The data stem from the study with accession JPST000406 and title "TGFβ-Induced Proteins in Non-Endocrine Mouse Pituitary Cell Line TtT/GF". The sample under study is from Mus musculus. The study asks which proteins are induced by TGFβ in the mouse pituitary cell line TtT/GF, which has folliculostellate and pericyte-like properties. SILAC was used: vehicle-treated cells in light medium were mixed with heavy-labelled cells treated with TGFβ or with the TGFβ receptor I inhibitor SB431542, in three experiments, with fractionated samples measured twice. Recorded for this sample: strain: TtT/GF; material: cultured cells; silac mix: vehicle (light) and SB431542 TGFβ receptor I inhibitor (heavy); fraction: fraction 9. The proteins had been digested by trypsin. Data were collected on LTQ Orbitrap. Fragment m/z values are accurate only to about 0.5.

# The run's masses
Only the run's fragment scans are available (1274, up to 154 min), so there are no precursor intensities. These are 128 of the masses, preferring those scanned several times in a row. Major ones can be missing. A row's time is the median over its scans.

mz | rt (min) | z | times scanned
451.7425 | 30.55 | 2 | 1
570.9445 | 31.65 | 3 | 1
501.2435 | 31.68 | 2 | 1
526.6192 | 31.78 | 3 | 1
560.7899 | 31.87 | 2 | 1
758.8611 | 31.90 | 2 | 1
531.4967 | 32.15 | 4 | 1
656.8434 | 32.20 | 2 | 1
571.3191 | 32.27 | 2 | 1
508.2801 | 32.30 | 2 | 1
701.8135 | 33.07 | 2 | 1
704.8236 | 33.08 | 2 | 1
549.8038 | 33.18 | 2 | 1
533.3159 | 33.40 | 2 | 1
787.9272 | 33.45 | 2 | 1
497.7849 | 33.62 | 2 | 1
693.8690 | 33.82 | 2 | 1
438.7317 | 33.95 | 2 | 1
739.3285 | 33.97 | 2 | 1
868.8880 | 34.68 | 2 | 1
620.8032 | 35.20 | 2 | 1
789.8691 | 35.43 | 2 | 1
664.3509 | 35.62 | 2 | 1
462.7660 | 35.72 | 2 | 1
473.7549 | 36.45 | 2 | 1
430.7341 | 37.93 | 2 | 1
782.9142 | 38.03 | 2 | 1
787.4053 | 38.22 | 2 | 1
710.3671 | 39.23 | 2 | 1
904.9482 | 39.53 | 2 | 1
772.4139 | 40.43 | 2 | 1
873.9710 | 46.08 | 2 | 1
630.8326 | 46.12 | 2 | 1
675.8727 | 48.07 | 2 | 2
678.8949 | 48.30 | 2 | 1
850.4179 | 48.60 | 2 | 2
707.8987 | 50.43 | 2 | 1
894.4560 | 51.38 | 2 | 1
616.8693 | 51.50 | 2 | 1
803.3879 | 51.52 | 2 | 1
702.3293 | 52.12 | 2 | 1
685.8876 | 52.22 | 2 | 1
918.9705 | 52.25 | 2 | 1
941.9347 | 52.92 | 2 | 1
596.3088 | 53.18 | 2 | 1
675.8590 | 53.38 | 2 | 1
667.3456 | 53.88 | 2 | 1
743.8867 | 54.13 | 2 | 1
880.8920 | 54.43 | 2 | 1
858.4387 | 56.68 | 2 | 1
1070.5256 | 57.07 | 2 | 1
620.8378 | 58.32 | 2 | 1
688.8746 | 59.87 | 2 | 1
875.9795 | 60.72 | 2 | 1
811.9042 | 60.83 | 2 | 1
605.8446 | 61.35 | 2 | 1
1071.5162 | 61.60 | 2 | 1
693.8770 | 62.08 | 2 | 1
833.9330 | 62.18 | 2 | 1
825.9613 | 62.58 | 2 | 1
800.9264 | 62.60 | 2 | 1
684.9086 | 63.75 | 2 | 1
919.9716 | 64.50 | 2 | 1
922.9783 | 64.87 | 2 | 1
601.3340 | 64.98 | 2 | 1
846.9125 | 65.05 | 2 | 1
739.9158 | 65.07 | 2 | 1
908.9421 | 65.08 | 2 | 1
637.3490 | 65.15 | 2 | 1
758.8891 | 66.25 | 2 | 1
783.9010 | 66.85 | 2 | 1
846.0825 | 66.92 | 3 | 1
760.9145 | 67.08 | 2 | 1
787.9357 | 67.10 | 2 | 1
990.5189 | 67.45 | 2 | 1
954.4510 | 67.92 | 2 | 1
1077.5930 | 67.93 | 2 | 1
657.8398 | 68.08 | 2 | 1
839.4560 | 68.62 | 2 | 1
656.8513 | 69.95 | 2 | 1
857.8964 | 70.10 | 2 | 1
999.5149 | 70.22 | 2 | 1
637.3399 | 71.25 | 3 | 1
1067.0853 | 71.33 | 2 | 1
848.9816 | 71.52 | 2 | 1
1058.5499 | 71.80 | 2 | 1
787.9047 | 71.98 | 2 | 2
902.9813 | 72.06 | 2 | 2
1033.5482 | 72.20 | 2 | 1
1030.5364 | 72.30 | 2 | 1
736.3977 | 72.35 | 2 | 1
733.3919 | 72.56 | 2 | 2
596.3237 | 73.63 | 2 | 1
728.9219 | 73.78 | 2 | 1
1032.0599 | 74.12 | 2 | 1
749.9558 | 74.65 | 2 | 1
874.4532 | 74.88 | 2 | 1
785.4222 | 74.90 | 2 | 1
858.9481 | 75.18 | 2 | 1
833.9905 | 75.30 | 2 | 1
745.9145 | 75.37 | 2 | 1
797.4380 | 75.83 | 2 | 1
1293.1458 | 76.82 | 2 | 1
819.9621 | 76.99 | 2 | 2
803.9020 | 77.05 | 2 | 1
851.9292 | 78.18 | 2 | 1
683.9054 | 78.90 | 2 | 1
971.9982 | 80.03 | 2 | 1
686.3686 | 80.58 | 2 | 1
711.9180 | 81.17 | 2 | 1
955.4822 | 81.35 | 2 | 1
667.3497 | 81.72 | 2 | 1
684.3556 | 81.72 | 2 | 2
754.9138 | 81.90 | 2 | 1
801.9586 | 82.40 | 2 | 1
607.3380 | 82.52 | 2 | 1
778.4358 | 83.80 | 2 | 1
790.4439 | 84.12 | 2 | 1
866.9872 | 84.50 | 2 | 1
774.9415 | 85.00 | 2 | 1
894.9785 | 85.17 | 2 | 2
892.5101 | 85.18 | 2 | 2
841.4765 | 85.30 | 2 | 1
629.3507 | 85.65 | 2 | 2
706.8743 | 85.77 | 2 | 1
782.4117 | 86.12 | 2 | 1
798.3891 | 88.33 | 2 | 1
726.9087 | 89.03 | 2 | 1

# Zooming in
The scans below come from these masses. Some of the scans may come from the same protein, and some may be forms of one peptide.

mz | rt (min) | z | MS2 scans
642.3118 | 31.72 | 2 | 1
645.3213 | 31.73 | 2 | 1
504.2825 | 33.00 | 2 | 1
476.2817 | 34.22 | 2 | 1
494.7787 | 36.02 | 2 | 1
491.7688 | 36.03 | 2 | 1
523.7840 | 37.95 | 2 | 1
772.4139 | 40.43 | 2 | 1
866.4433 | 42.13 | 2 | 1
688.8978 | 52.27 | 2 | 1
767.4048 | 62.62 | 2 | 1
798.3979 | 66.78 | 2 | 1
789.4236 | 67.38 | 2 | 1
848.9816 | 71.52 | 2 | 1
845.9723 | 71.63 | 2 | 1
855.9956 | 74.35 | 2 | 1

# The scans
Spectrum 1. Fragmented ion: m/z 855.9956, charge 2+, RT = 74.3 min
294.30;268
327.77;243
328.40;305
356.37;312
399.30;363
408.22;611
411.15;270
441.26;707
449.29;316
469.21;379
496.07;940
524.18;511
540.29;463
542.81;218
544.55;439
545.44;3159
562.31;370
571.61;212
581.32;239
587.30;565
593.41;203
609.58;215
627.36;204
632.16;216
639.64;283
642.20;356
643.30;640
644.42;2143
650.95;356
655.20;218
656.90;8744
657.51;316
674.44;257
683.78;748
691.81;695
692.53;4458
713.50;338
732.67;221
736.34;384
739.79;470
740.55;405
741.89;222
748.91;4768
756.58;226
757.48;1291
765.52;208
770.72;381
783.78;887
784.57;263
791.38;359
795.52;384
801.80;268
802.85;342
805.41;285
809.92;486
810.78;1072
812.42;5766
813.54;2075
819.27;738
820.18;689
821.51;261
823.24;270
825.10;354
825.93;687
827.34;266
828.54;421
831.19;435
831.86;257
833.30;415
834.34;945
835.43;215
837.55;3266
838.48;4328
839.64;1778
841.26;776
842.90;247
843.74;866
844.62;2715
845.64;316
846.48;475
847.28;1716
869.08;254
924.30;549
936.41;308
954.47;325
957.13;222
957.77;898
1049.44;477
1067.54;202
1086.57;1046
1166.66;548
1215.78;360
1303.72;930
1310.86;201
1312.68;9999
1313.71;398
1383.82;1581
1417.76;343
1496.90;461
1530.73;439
What each peak is: 294.30 is y2 +LR[Label:13C(6)]; 408.22 is y3 +N; 545.44 is y4 +H; 644.42 is y5 +V; 757.48 is y6 +L; 844.62 is y7 +S; 957.77 is y8 +L; 1086.57 is y9 +E; 1215.78 is y10 +E; 1312.68 is y11 +P; 656.90 is y11^2; 1383.82 is y12 +A; 692.53 is y12^2; 1496.90 is y13 +I; 748.91 is y13^2; 328.40 is b3 +TLI; 399.30 is b4 +A; 496.07 is b5 +P; 954.47 is b9; 1067.54 is b10 +L; 1166.66 is b11 +V; 1303.72 is b12 +H; 1417.76 is b13 +N; 1530.73 is b14 +L; 627.36 is y5-NH3; 736.34 is b7-H2O; 847.28 is precursor-H2O^2; 845.64 is y7 isotope; 1313.71 is y11 isotope
Likeliest peptide: TLIAPEELSLVHNLR[Label:13C(6)]
ID confidence: almost certain, 99%
From: Small ribosomal subunit protein mS29 (Dap3, Q9ER88)

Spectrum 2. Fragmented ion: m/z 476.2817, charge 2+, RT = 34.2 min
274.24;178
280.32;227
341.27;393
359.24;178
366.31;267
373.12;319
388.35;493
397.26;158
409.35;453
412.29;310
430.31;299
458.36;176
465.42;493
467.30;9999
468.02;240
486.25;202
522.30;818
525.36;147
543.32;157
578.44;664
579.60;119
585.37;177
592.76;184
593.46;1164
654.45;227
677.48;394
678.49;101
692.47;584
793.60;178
What each peak is: 280.32 is y2 +VR[Label:13C(6)]; 409.35 is y3 +E; 522.30 is y4 +L; 593.46 is y5 +A; 692.47 is y6 +V; 359.24 is b4; 430.31 is b5 +A; 388.35 is y7-H2O^2; 341.27 is b4-H2O; 412.29 is b5-H2O; 525.36 is b6-H2O; 654.45 is b7-H2O; 467.30 is precursor-H2O^2
Likeliest peptide: TGTVALEVR[Label:13C(6)]
ID confidence: almost certain, 99%
From: Fatty acid synthase (Fasn, P19096)

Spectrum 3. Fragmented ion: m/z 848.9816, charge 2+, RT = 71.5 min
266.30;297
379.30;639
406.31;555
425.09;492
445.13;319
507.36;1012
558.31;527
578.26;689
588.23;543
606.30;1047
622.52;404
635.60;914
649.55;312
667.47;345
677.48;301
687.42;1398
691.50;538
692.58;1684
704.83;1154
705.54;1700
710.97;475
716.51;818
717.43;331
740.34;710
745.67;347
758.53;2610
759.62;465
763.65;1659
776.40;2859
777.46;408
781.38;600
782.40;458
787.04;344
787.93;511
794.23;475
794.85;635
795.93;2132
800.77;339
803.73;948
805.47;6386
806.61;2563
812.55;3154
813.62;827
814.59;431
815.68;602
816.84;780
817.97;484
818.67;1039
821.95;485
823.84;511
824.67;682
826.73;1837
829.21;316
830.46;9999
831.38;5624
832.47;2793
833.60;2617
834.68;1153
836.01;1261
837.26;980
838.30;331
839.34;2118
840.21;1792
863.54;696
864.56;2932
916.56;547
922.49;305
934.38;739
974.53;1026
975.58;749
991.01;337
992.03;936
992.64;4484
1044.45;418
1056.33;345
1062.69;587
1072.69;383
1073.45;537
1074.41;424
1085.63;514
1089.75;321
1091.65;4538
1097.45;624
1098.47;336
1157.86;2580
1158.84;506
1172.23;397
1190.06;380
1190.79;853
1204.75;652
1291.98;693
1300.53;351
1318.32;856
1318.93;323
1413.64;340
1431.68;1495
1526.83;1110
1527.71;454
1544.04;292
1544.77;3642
What each peak is: 266.30 is y2 +IK[Label:13C(6)]; 379.30 is y3 +L; 507.36 is y4 +Q; 635.60 is y5 +Q; 763.65 is y6 +Q; 864.56 is y7 +T; 992.64 is y8 +Q; 1091.65 is y9 +V; 1204.75 is y10 +L; 710.97 is y12^2 +ES; 406.31 is b3 +YLE; 606.30 is b5 +SL; 705.54 is b6 +V; 1062.69 is b9 +QTQ; 1190.79 is b10 +Q; 1431.68 is b12 +QL; 1544.77 is b13 +I; 974.53 is y8-H2O; 758.53 is y13-H2O^2; 588.23 is b5-H2O; 687.42 is b6-H2O; 916.56 is b8-H2O; 1044.45 is b9-H2O; 1413.64 is b12-H2O; 1526.83 is b13-H2O; 677.48 is a6
Likeliest peptide: YLESLVQTQQQLIK[Label:13C(6)]
ID confidence: almost certain, 99%
From: Sorting nexin-2 (Snx2, Q9CWK8)

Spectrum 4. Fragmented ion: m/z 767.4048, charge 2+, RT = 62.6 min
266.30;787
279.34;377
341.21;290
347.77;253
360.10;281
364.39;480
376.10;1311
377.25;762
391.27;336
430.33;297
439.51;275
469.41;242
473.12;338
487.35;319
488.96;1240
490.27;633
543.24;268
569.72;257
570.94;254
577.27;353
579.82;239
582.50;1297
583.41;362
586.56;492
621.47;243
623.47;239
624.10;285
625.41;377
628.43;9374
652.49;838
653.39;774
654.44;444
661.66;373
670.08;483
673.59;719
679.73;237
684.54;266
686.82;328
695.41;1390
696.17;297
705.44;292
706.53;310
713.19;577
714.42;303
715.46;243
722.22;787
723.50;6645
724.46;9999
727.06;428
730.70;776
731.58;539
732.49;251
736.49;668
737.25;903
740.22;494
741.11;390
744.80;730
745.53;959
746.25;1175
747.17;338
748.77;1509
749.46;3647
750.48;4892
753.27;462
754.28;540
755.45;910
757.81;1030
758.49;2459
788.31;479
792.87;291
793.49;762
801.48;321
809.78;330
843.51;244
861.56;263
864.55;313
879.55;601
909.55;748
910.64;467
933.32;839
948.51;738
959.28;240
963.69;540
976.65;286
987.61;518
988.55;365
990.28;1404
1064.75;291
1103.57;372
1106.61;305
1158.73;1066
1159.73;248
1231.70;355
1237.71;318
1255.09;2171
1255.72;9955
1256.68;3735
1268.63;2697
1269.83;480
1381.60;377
What each peak is: 266.30 is y2 +LK[Label:13C(6)]; 746.25 is y6; 861.56 is y7 +D; 948.51 is y8 +S; 1158.73 is y10 +PI; 1255.72 is y11 +P; 628.43 is y11^2; 695.41 is y12^2 +K[Label:13C(6)]; 279.34 is b3 +SGK[Label:13C(6)]; 376.10 is b4 +P; 586.56 is b6 +PI; 673.59 is b7 +S; 1268.63 is b12; 1381.60 is b13 +L; 843.51 is y7-H2O; 1237.71 is y11-H2O; 758.49 is precursor-H2O^2; 747.17 is y6 isotope; 1159.73 is y10 isotope; 1256.68 is y11 isotope
Likeliest peptide: SGK[Label:13C(6)]PPISDMFSDLK[Label:13C(6)]
ID confidence: almost certain, 99%
From: Utrophin (Utrn, E9Q6R7)

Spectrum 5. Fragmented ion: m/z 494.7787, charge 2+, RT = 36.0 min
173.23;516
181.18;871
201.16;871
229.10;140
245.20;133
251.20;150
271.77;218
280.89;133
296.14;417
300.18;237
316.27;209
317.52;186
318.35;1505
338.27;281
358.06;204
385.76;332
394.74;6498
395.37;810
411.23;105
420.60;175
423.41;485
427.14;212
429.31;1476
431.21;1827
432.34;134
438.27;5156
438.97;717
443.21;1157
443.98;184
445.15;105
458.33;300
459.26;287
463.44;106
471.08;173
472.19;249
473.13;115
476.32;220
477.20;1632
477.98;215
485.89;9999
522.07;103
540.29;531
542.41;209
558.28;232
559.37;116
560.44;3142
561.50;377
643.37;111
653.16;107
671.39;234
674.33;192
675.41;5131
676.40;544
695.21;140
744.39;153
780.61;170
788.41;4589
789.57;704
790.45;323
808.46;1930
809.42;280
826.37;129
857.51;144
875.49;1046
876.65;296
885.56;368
What each peak is: 181.18 is y1 +R[Label:13C(6)]; 318.35 is y2 +H; 431.21 is y3 +L; 560.44 is y4 +E; 675.41 is y5 +D; 338.27 is y5^2; 788.41 is y6 +L; 394.74 is y6^2; 875.49 is y7 +S; 438.27 is y7^2; 201.16 is b2 +LS; 429.31 is b4 +LD; 558.28 is b5 +E; 671.39 is b6 +L; 808.46 is b7 +H; 300.18 is y2-H2O; 542.41 is y4-H2O; 296.14 is b3-H2O; 540.29 is b5-H2O; 173.23 is a2; 485.89 is precursor-H2O^2; 432.34 is y3 isotope; 559.37 is b5 isotope; 561.50 is y4 isotope; 676.40 is y5 isotope; 789.57 is y6 isotope; 809.42 is b7 isotope; 876.65 is y7 isotope
Likeliest peptide: LSLDELHR[Label:13C(6)]
ID confidence: almost certain, 99%
From: Sodium/potassium-transporting ATPase subunit alpha-1 (Atp1a1, Q8VDN2)

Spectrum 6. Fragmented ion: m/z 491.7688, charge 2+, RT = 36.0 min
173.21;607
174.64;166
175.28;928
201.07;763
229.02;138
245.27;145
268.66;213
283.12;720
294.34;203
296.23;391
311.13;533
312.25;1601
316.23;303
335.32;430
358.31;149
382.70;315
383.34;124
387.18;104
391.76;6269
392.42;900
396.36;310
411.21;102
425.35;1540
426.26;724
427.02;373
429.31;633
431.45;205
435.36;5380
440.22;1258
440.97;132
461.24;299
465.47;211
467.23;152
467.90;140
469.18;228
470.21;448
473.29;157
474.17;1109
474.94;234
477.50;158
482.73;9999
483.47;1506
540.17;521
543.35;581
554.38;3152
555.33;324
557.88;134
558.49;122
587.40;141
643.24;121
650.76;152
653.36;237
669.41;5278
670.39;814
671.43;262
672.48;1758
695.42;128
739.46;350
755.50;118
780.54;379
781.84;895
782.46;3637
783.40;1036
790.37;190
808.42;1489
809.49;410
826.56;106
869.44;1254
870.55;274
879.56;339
Relative to scan 5, the neutral mass is about 6.02 Da lighter. Recurring here: that scan's b2, b4, b6 and b7. Shifted by that mass: that scan's y1 to 175.28, y2 to 312.25, y3 to 425.35, y4 to 554.38, y5 to 669.41.
What each peak is: 175.28 is y1 +R; 312.25 is y2 +H; 425.35 is y3 +L; 554.38 is y4 +E; 669.41 is y5 +D; 335.32 is y5^2; 782.46 is y6 +L; 391.76 is y6^2; 869.44 is y7 +S; 435.36 is y7^2; 201.07 is b2 +LS; 429.31 is b4 +LD; 671.43 is b6 +EL; 808.42 is b7 +H; 296.23 is b3-H2O; 653.36 is b6-H2O; 173.21 is a2; 780.54 is a7; 482.73 is precursor-H2O^2; 555.33 is y4 isotope; 670.39 is y5 isotope; 783.40 is y6 isotope; 809.49 is b7 isotope; 870.55 is y7 isotope
Likeliest peptide: LSLDELHR
ID confidence: almost certain, 99%
From: Sodium/potassium-transporting ATPase subunit alpha-1 (Atp1a1, Q8VDN2)

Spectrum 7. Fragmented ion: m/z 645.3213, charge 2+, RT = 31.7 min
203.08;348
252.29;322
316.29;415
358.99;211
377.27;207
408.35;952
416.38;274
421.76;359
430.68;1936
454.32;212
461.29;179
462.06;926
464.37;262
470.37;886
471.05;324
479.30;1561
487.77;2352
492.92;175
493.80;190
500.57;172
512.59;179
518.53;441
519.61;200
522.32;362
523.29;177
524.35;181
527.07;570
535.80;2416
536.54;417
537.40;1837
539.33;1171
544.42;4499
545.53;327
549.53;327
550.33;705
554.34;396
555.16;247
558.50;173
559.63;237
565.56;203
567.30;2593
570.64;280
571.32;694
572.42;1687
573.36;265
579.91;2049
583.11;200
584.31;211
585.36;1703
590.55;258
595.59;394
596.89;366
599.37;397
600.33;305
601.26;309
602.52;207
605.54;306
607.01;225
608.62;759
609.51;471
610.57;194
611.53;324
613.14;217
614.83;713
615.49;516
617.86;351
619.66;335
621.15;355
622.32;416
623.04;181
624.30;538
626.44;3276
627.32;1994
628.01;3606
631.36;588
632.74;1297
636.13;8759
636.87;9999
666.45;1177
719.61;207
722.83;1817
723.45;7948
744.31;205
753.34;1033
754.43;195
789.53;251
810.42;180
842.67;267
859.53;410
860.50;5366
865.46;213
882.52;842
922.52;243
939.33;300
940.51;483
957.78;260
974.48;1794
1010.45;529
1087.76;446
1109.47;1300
What each peak is: 408.35 is y3 +QVR[Label:13C(6)]; 537.40 is y4 +E; 666.45 is y5 +E; 723.45 is y6 +G; 860.50 is y7 +H; 430.68 is y7^2; 974.48 is y8 +N; 487.77 is y8^2; 544.42 is y9^2 +L; 579.91 is y10^2 +A; 203.08 is b2 +MA; 316.29 is b3 +L; 567.30 is b5 +NH; 624.30 is b6 +G; 753.34 is b7 +E; 882.52 is b8 +E; 1010.45 is b9 +Q; 1109.47 is b10 +V; 550.33 is b5-NH3; 865.46 is b8-NH3; 539.33 is a5; 636.13 is precursor-H2O^2; 754.43 is b7 isotope
Likeliest peptide: MALNHGEEQVR[Label:13C(6)]
ID confidence: almost certain, 99%
From: Bisphosphoglycerate mutase (Bpgm, P15327)

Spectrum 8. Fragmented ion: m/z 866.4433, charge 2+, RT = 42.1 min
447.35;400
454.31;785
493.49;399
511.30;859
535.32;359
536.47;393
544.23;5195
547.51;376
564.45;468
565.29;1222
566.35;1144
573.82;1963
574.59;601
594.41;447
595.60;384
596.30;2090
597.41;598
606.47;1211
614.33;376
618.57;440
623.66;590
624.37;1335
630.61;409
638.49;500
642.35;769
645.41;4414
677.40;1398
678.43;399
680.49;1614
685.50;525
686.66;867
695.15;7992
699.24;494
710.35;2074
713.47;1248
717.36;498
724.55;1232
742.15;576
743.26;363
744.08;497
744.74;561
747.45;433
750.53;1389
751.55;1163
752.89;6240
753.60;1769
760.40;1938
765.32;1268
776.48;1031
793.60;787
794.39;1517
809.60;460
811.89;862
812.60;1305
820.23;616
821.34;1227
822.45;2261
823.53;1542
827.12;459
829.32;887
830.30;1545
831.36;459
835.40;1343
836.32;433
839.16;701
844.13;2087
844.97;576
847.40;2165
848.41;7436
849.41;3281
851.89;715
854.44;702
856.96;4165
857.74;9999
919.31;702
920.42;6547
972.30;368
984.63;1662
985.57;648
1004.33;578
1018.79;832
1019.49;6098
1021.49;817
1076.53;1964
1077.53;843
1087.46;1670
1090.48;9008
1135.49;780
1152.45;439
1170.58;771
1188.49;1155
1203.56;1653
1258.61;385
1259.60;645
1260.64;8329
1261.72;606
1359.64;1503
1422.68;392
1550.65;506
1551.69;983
What each peak is: 447.35 is y3 +HER[Label:13C(6)]; 544.23 is y4 +P; 645.41 is y5 +T; 760.40 is y6 +D; 920.42 is y7 +C[Carbamidomethyl]; 1019.49 is y8 +V; 1090.48 is y9 +A; 1203.56 is y10 +L; 1260.64 is y11 +G; 1359.64 is y12 +V; 680.49 is y12^2; 765.32 is y14^2 +GL; 642.35 is b7; 713.47 is b8 +A; 812.60 is b9 +V; 1087.46 is b11 +C[Carbamidomethyl]D; 1188.49 is b12 +T; 1422.68 is b14 +PH; 1551.69 is b15 +E; 776.48 is b15^2; 454.31 is b5-H2O; 511.30 is b6-H2O; 624.37 is b7-H2O; 1170.58 is b12-H2O; 614.33 is a7; 857.74 is precursor-H2O^2; 1261.72 is y11 isotope
Likeliest peptide: TTGLVGLAVC[Carbamidomethyl]DTPHER[Label:13C(6)]
ID confidence: almost certain, 99%
From: NADH dehydrogenase [ubiquinone] 1 alpha subcomplex subunit 5 (Ndufa5, Q9CPP6)

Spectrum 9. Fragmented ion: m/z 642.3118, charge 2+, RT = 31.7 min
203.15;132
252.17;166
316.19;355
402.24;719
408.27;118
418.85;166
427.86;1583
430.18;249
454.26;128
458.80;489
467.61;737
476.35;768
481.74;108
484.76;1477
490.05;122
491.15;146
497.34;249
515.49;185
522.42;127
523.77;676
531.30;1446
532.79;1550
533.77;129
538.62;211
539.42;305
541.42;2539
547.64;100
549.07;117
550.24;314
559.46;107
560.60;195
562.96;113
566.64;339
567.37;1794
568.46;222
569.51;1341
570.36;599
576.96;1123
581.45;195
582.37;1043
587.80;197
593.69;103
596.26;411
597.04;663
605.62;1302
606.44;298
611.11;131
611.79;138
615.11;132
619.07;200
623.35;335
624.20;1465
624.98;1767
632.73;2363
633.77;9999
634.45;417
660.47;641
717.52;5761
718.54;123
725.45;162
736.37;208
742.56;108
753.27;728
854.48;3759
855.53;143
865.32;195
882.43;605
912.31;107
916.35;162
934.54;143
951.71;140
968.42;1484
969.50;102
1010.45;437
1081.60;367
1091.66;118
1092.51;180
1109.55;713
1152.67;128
Relative to scan 7, the neutral mass is about 6.02 Da lighter. The peaks in common include scan 7's b3, b5, b6, b7, b8, b9 and b10. Moved by the same mass, divided by the ion's charge: scan 7's y4 to 531.30, y5 to 660.47, y6 to 717.52, y7 to 854.48, y7^2 to 427.86.
What each peak is: 531.30 is y4; 660.47 is y5 +E; 717.52 is y6 +G; 854.48 is y7 +H; 427.86 is y7^2; 968.42 is y8 +N; 484.76 is y8^2; 541.42 is y9^2 +L; 576.96 is y10^2 +A; 316.19 is b3 +MAL; 430.18 is b4 +N; 567.37 is b5 +H; 624.20 is b6 +G; 753.27 is b7 +E; 882.43 is b8 +E; 1010.45 is b9 +Q; 1109.55 is b10 +V; 550.24 is b5-NH3; 736.37 is b7-NH3; 596.26 is a6; 633.77 is precursor-H2O^2; 568.46 is b5 isotope; 718.54 is y6 isotope; 855.53 is y7 isotope; 969.50 is y8 isotope
Likeliest peptide: MALNHGEEQVR
ID confidence: almost certain, 99%
From: Bisphosphoglycerate mutase (Bpgm, P15327)

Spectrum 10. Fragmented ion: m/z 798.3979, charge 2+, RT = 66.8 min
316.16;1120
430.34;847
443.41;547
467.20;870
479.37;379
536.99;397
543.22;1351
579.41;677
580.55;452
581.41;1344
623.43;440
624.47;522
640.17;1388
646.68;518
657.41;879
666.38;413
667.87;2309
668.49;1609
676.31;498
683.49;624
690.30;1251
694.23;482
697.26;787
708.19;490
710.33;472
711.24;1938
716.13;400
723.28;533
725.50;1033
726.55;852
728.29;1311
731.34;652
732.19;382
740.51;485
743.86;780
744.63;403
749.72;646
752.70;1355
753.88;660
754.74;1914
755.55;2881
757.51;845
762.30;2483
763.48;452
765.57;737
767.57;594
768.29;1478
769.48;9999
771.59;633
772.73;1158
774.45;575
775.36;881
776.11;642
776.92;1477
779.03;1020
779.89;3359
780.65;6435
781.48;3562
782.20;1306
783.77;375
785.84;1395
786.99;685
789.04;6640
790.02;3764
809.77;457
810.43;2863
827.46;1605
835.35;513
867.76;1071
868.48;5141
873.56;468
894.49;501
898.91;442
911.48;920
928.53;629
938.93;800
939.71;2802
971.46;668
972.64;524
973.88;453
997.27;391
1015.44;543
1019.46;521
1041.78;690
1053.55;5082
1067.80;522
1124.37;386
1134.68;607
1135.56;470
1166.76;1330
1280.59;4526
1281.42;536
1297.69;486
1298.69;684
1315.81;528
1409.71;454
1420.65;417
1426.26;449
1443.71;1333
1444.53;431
What each peak is: 467.20 is y3 +WQK[Label:13C(6)]; 581.41 is y4 +N; 668.49 is y5 +S; 769.48 is y6 +T; 868.48 is y7 +V; 939.71 is y8 +A; 1053.55 is y9 +N; 1166.76 is y10 +L; 1280.59 is y11 +N; 1409.71 is y12 +E; 316.16 is b2 +WE; 430.34 is b3 +N; 543.22 is b4 +L; 657.41 is b5 +N; 728.29 is b6 +A; 827.46 is b7 +V; 928.53 is b8 +T; 1015.44 is b9 +S; 1315.81 is b11 +NW; 1443.71 is b12 +Q; 640.17 is b5-NH3; 710.33 is b6-H2O; 711.24 is b6-NH3; 810.43 is b7-NH3; 911.48 is b8-NH3; 1297.69 is b11-H2O; 1298.69 is b11-NH3; 789.04 is precursor-H2O^2; 1281.42 is y11 isotope; 1444.53 is b12 isotope
Likeliest peptide: WENLNAVTSNWQK[Label:13C(6)]
ID confidence: almost certain, 99%
From: Utrophin (Utrn, E9Q6R7)

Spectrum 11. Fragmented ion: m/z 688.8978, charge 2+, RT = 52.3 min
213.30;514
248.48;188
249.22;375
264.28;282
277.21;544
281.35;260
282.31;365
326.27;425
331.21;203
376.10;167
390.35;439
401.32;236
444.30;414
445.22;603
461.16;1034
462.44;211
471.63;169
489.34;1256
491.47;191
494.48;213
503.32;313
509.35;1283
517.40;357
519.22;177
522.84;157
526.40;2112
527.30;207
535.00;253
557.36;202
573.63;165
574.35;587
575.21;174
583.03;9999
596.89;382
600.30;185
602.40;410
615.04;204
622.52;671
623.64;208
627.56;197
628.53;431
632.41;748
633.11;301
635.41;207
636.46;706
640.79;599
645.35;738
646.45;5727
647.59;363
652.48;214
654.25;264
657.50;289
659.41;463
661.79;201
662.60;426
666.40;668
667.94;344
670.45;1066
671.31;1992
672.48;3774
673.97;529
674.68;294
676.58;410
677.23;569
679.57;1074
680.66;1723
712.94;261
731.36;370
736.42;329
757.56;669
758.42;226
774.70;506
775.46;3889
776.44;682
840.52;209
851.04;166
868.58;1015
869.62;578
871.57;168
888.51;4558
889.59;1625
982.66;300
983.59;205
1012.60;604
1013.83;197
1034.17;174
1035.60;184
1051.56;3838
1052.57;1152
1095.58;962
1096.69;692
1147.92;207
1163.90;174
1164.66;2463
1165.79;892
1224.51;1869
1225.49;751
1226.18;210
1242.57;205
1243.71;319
What each peak is: 282.31 is y2 +EK[Label:13C(6)]; 509.35 is y4 +NL; 646.45 is y5 +H; 775.46 is y6 +E; 888.51 is y7 +L; 1051.56 is y8 +Y; 526.40 is y8^2; 1164.66 is y9 +L; 583.03 is y9^2; 632.41 is y10^2 +V; 213.30 is b2 +LV; 326.27 is b3 +L; 489.34 is b4 +Y; 602.40 is b5 +L; 868.58 is b7 +EH; 982.66 is b8 +N; 1095.58 is b9 +L; 264.28 is y2-H2O; 840.52 is a7; 647.59 is y5 isotope; 776.44 is y6 isotope; 869.62 is b7 isotope; 889.59 is y7 isotope; 983.59 is b8 isotope; 1052.57 is y8 isotope; 1096.69 is b9 isotope; 1165.79 is y9 isotope
Likeliest peptide: LVLYLEHNLEK[Label:13C(6)]
ID confidence: almost certain, 99%
From: Prosaposin (Psap, Q61207)

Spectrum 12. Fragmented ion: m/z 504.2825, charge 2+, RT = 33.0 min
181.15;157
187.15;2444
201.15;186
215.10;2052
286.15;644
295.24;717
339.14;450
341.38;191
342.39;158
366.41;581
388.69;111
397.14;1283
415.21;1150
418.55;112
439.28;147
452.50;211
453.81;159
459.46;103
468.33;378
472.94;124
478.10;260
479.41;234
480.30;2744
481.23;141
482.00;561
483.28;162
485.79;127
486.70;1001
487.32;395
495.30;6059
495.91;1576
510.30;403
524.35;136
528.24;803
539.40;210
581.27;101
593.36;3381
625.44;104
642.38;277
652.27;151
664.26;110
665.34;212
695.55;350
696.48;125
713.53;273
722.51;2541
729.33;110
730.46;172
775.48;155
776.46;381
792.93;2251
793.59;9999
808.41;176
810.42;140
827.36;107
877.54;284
What each peak is: 295.24 is y2 +NR[Label:13C(6)]; 366.41 is y3 +A; 480.30 is y4 +N; 593.36 is y5 +I; 722.51 is y6 +E; 793.59 is y7 +A; 215.10 is b2 +TL; 286.15 is b3 +A; 415.21 is b4 +E; 528.24 is b5 +I; 642.38 is b6 +N; 713.53 is b7 +A; 776.46 is y7-NH3; 510.30 is b5-H2O; 695.55 is b7-H2O; 187.15 is a2; 397.14 is b4-H2O or y7^2; 495.30 is precursor-H2O^2; 481.23 is y4 isotope
Likeliest peptide: TLAEINANR[Label:13C(6)]
ID confidence: almost certain, 99%
From: Cytoplasmic dynein 1 intermediate chain 2 (Dync1i2, O88487)

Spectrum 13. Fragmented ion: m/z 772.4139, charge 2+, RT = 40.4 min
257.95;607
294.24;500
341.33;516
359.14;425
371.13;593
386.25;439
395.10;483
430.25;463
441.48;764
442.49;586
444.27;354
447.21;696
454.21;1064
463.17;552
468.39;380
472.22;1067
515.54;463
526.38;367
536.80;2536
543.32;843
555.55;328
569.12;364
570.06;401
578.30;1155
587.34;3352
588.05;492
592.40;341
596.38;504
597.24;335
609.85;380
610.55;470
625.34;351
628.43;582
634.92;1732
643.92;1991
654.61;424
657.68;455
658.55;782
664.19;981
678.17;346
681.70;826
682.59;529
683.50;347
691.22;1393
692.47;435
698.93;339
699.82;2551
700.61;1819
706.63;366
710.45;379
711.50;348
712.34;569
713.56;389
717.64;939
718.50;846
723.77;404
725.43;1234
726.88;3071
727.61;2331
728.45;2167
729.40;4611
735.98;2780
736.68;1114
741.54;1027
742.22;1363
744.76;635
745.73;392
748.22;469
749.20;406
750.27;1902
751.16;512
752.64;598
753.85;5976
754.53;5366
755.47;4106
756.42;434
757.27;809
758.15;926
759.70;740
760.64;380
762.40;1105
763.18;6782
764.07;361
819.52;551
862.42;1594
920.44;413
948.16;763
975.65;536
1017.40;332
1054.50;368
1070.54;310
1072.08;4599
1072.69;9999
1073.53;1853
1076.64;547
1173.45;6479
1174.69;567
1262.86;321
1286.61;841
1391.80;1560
What each peak is: 468.39 is y3 +WEK[Label:13C(6)]; 596.38 is y4 +Q; 725.43 is y5 +E; 862.42 is y6 +H; 975.65 is y7 +I; 1072.69 is y8 +P; 536.80 is y8^2; 1173.45 is y9 +T; 587.34 is y9^2; 1286.61 is y10 +I; 643.92 is y10^2; 371.13 is b4; 472.22 is b5 +T; 819.52 is b8 +PIH; 1076.64 is b10 +EQ; 1262.86 is b11 +W; 1391.80 is b12 +E; 1054.50 is y8-H2O; 634.92 is y10-H2O^2; 454.21 is b5-H2O; 444.27 is a5; 578.30 is y4-H2O or y9-H2O^2; 763.18 is precursor-H2O^2; 1073.53 is y8 isotope
Likeliest peptide: SGIITPIHEQWEK[Label:13C(6)]
ID confidence: almost certain, 99%
From: Proteasome inhibitor PI31 subunit (Psmf1, Q8BHL8)

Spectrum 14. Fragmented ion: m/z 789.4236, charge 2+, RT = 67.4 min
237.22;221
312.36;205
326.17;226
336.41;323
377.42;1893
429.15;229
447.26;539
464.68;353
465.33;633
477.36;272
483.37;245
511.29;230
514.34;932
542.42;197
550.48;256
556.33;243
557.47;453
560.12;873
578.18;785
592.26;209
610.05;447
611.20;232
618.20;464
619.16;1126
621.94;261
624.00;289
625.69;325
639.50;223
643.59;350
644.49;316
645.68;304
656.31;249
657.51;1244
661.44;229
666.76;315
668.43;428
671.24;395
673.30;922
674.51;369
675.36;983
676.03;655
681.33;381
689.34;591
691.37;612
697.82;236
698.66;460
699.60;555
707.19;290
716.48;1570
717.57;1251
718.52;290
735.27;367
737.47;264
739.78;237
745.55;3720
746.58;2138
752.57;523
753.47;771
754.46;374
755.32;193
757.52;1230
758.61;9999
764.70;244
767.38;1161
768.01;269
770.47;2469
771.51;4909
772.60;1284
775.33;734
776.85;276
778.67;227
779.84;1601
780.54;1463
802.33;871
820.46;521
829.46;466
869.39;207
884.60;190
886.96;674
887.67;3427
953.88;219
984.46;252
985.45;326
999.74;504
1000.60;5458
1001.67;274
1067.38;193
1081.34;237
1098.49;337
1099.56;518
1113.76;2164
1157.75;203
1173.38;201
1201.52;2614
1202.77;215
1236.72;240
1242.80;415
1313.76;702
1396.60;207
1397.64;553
What each peak is: 377.42 is y3 +PVR[Label:13C(6)]; 514.34 is y4 +H; 661.44 is y5 +F; 758.61 is y6 +P; 887.67 is y7 +E; 1000.60 is y8 +L; 1113.76 is y9 +I; 1242.80 is y10 +E; 1313.76 is y11 +A; 657.51 is y11^2; 336.41 is b3 +TYA; 465.33 is b4 +E; 691.37 is b6 +IL; 820.46 is b7 +E; 1201.52 is b10 +PFH; 1397.64 is b12 +PV; 447.26 is b4-H2O; 560.12 is b5-H2O; 673.30 is b6-H2O; 802.33 is b7-H2O; 237.22 is a2; 550.48 is a5; 780.54 is precursor-H2O^2; 1001.67 is y8 isotope
Likeliest peptide: TYAEILEPFHPVR[Label:13C(6)]
ID confidence: almost certain, 99%
From: NADH dehydrogenase [ubiquinone] 1 subunit C2 (Ndufc2, Q9CQ54)

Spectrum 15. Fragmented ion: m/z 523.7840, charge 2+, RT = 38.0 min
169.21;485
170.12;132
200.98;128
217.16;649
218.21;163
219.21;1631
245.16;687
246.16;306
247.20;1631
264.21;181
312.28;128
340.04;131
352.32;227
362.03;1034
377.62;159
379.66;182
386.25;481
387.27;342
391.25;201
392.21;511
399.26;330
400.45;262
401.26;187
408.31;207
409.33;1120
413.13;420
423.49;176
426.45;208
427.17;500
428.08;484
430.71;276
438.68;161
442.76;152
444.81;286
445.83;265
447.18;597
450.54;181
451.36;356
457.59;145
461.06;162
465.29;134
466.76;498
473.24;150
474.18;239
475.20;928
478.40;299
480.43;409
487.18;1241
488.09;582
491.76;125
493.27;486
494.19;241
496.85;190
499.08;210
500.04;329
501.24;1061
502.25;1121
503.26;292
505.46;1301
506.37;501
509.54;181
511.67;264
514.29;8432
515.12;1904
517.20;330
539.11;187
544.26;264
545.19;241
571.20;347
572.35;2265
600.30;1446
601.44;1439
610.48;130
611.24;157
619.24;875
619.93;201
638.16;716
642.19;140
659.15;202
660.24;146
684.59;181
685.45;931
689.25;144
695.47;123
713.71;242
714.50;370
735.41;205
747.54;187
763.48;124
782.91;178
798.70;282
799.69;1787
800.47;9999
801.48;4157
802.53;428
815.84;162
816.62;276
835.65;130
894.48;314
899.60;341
What each peak is: 352.32 is y3 +AQK[Label:13C(6)]; 409.33 is y4 +G; 572.35 is y5 +Y; 685.45 is y6 +L; 800.47 is y7 +D; 899.60 is y8 +V; 247.20 is b2 +FV; 475.20 is b4 +DL; 894.48 is b8; 219.21 is a2; 514.29 is precursor-H2O^2; 801.48 is y7 isotope
Likeliest peptide: FVDLYGAQK[Label:13C(6)]
ID confidence: almost certain, 99%
From: Trifunctional enzyme subunit alpha, mitochondrial (Hadha, Q8BMS1)

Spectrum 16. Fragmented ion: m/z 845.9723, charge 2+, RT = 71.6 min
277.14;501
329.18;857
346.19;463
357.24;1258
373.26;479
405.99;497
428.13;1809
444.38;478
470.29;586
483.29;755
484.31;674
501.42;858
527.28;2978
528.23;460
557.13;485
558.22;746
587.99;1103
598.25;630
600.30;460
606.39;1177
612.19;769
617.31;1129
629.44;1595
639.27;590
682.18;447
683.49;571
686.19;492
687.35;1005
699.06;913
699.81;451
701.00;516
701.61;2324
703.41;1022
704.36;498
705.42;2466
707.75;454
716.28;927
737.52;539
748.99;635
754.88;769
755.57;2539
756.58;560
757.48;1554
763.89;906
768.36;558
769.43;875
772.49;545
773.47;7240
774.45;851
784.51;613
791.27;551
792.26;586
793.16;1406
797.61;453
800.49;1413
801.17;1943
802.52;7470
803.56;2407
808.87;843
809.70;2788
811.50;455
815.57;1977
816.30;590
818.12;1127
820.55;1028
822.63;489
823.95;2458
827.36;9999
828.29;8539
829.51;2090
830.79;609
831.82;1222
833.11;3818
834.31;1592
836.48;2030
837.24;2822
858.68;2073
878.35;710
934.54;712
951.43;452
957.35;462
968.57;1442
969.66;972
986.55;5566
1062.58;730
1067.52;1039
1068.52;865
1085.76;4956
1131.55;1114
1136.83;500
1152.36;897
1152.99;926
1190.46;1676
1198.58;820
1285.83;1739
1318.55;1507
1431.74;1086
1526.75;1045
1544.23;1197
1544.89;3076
Against scan 3, the neutral mass is about 6.02 Da lighter. Recurring here: that scan's b5, b6, b9, b10, b12 and b13. Shifted by that mass: scan 3's y3 to 373.26, y4 to 501.42, y5 to 629.44, y6 to 757.48, y7 to 858.68.
What each peak is: 373.26 is y3 +LIK; 501.42 is y4 +Q; 629.44 is y5 +Q; 757.48 is y6 +Q; 858.68 is y7 +T; 986.55 is y8 +Q; 1085.76 is y9 +V; 1198.58 is y10 +L; 1285.83 is y11 +S; 277.14 is b2 +YL; 606.39 is b5 +ESL; 705.42 is b6 +V; 934.54 is b8 +QT; 1062.58 is b9 +Q; 1190.46 is b10 +Q; 1318.55 is b11 +Q; 1431.74 is b12 +L; 1544.89 is b13 +I; 483.29 is y4-H2O; 968.57 is y8-H2O; 687.35 is b6-H2O; 815.57 is b7-H2O; 1526.75 is b13-H2O; 837.24 is precursor-H2O^2; 969.66 is y8-H2O isotope
Likeliest peptide: YLESLVQTQQQLIK
ID confidence: almost certain, 99%
From: Sorting nexin-2 (Snx2, Q9CWK8)

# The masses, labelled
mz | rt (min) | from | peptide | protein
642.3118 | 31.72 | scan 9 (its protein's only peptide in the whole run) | MALNHGEEQVR | Bpgm (rests on one peptide)
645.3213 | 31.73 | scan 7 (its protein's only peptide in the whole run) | MALNHGEEQVR[Label:13C(6)] | Bpgm (rests on one peptide)
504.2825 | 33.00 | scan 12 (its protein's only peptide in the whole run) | TLAEINANR[Label:13C(6)] | Dync1i2 (rests on one peptide)
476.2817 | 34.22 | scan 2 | TGTVALEVR[Label:13C(6)] | Fasn
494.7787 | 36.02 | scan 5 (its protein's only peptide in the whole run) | LSLDELHR[Label:13C(6)] | Atp1a1 (rests on one peptide)
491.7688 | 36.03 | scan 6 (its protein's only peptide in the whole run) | LSLDELHR | Atp1a1 (rests on one peptide)
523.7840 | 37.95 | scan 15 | FVDLYGAQK[Label:13C(6)] | Hadha
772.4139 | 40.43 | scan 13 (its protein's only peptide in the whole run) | SGIITPIHEQWEK[Label:13C(6)] | Psmf1 (rests on one peptide)
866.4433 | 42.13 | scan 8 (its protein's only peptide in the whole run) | TTGLVGLAVC[Carbamidomethyl]DTPHER[Label:13C(6)] | Ndufa5 (rests on one peptide)
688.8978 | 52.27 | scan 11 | LVLYLEHNLEK[Label:13C(6)] | Psap
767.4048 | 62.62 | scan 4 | SGK[Label:13C(6)]PPISDMFSDLK[Label:13C(6)] | Utrn
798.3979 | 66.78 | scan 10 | WENLNAVTSNWQK[Label:13C(6)] | Utrn
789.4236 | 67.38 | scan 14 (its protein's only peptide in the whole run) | TYAEILEPFHPVR[Label:13C(6)] | Ndufc2 (rests on one peptide)
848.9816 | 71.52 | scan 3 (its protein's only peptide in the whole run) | YLESLVQTQQQLIK[Label:13C(6)] | Snx2 (rests on one peptide)
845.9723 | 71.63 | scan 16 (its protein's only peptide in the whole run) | YLESLVQTQQQLIK | Snx2 (rests on one peptide)
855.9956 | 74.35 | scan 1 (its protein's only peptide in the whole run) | TLIAPEELSLVHNLR[Label:13C(6)] | Dap3 (rests on one peptide)

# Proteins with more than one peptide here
- Scans 4 and 10: 2 peptides of Utrophin (Utrn, E9Q6R7). These scans cover residues 48-61 and 2670-2682 of its 3430 residues.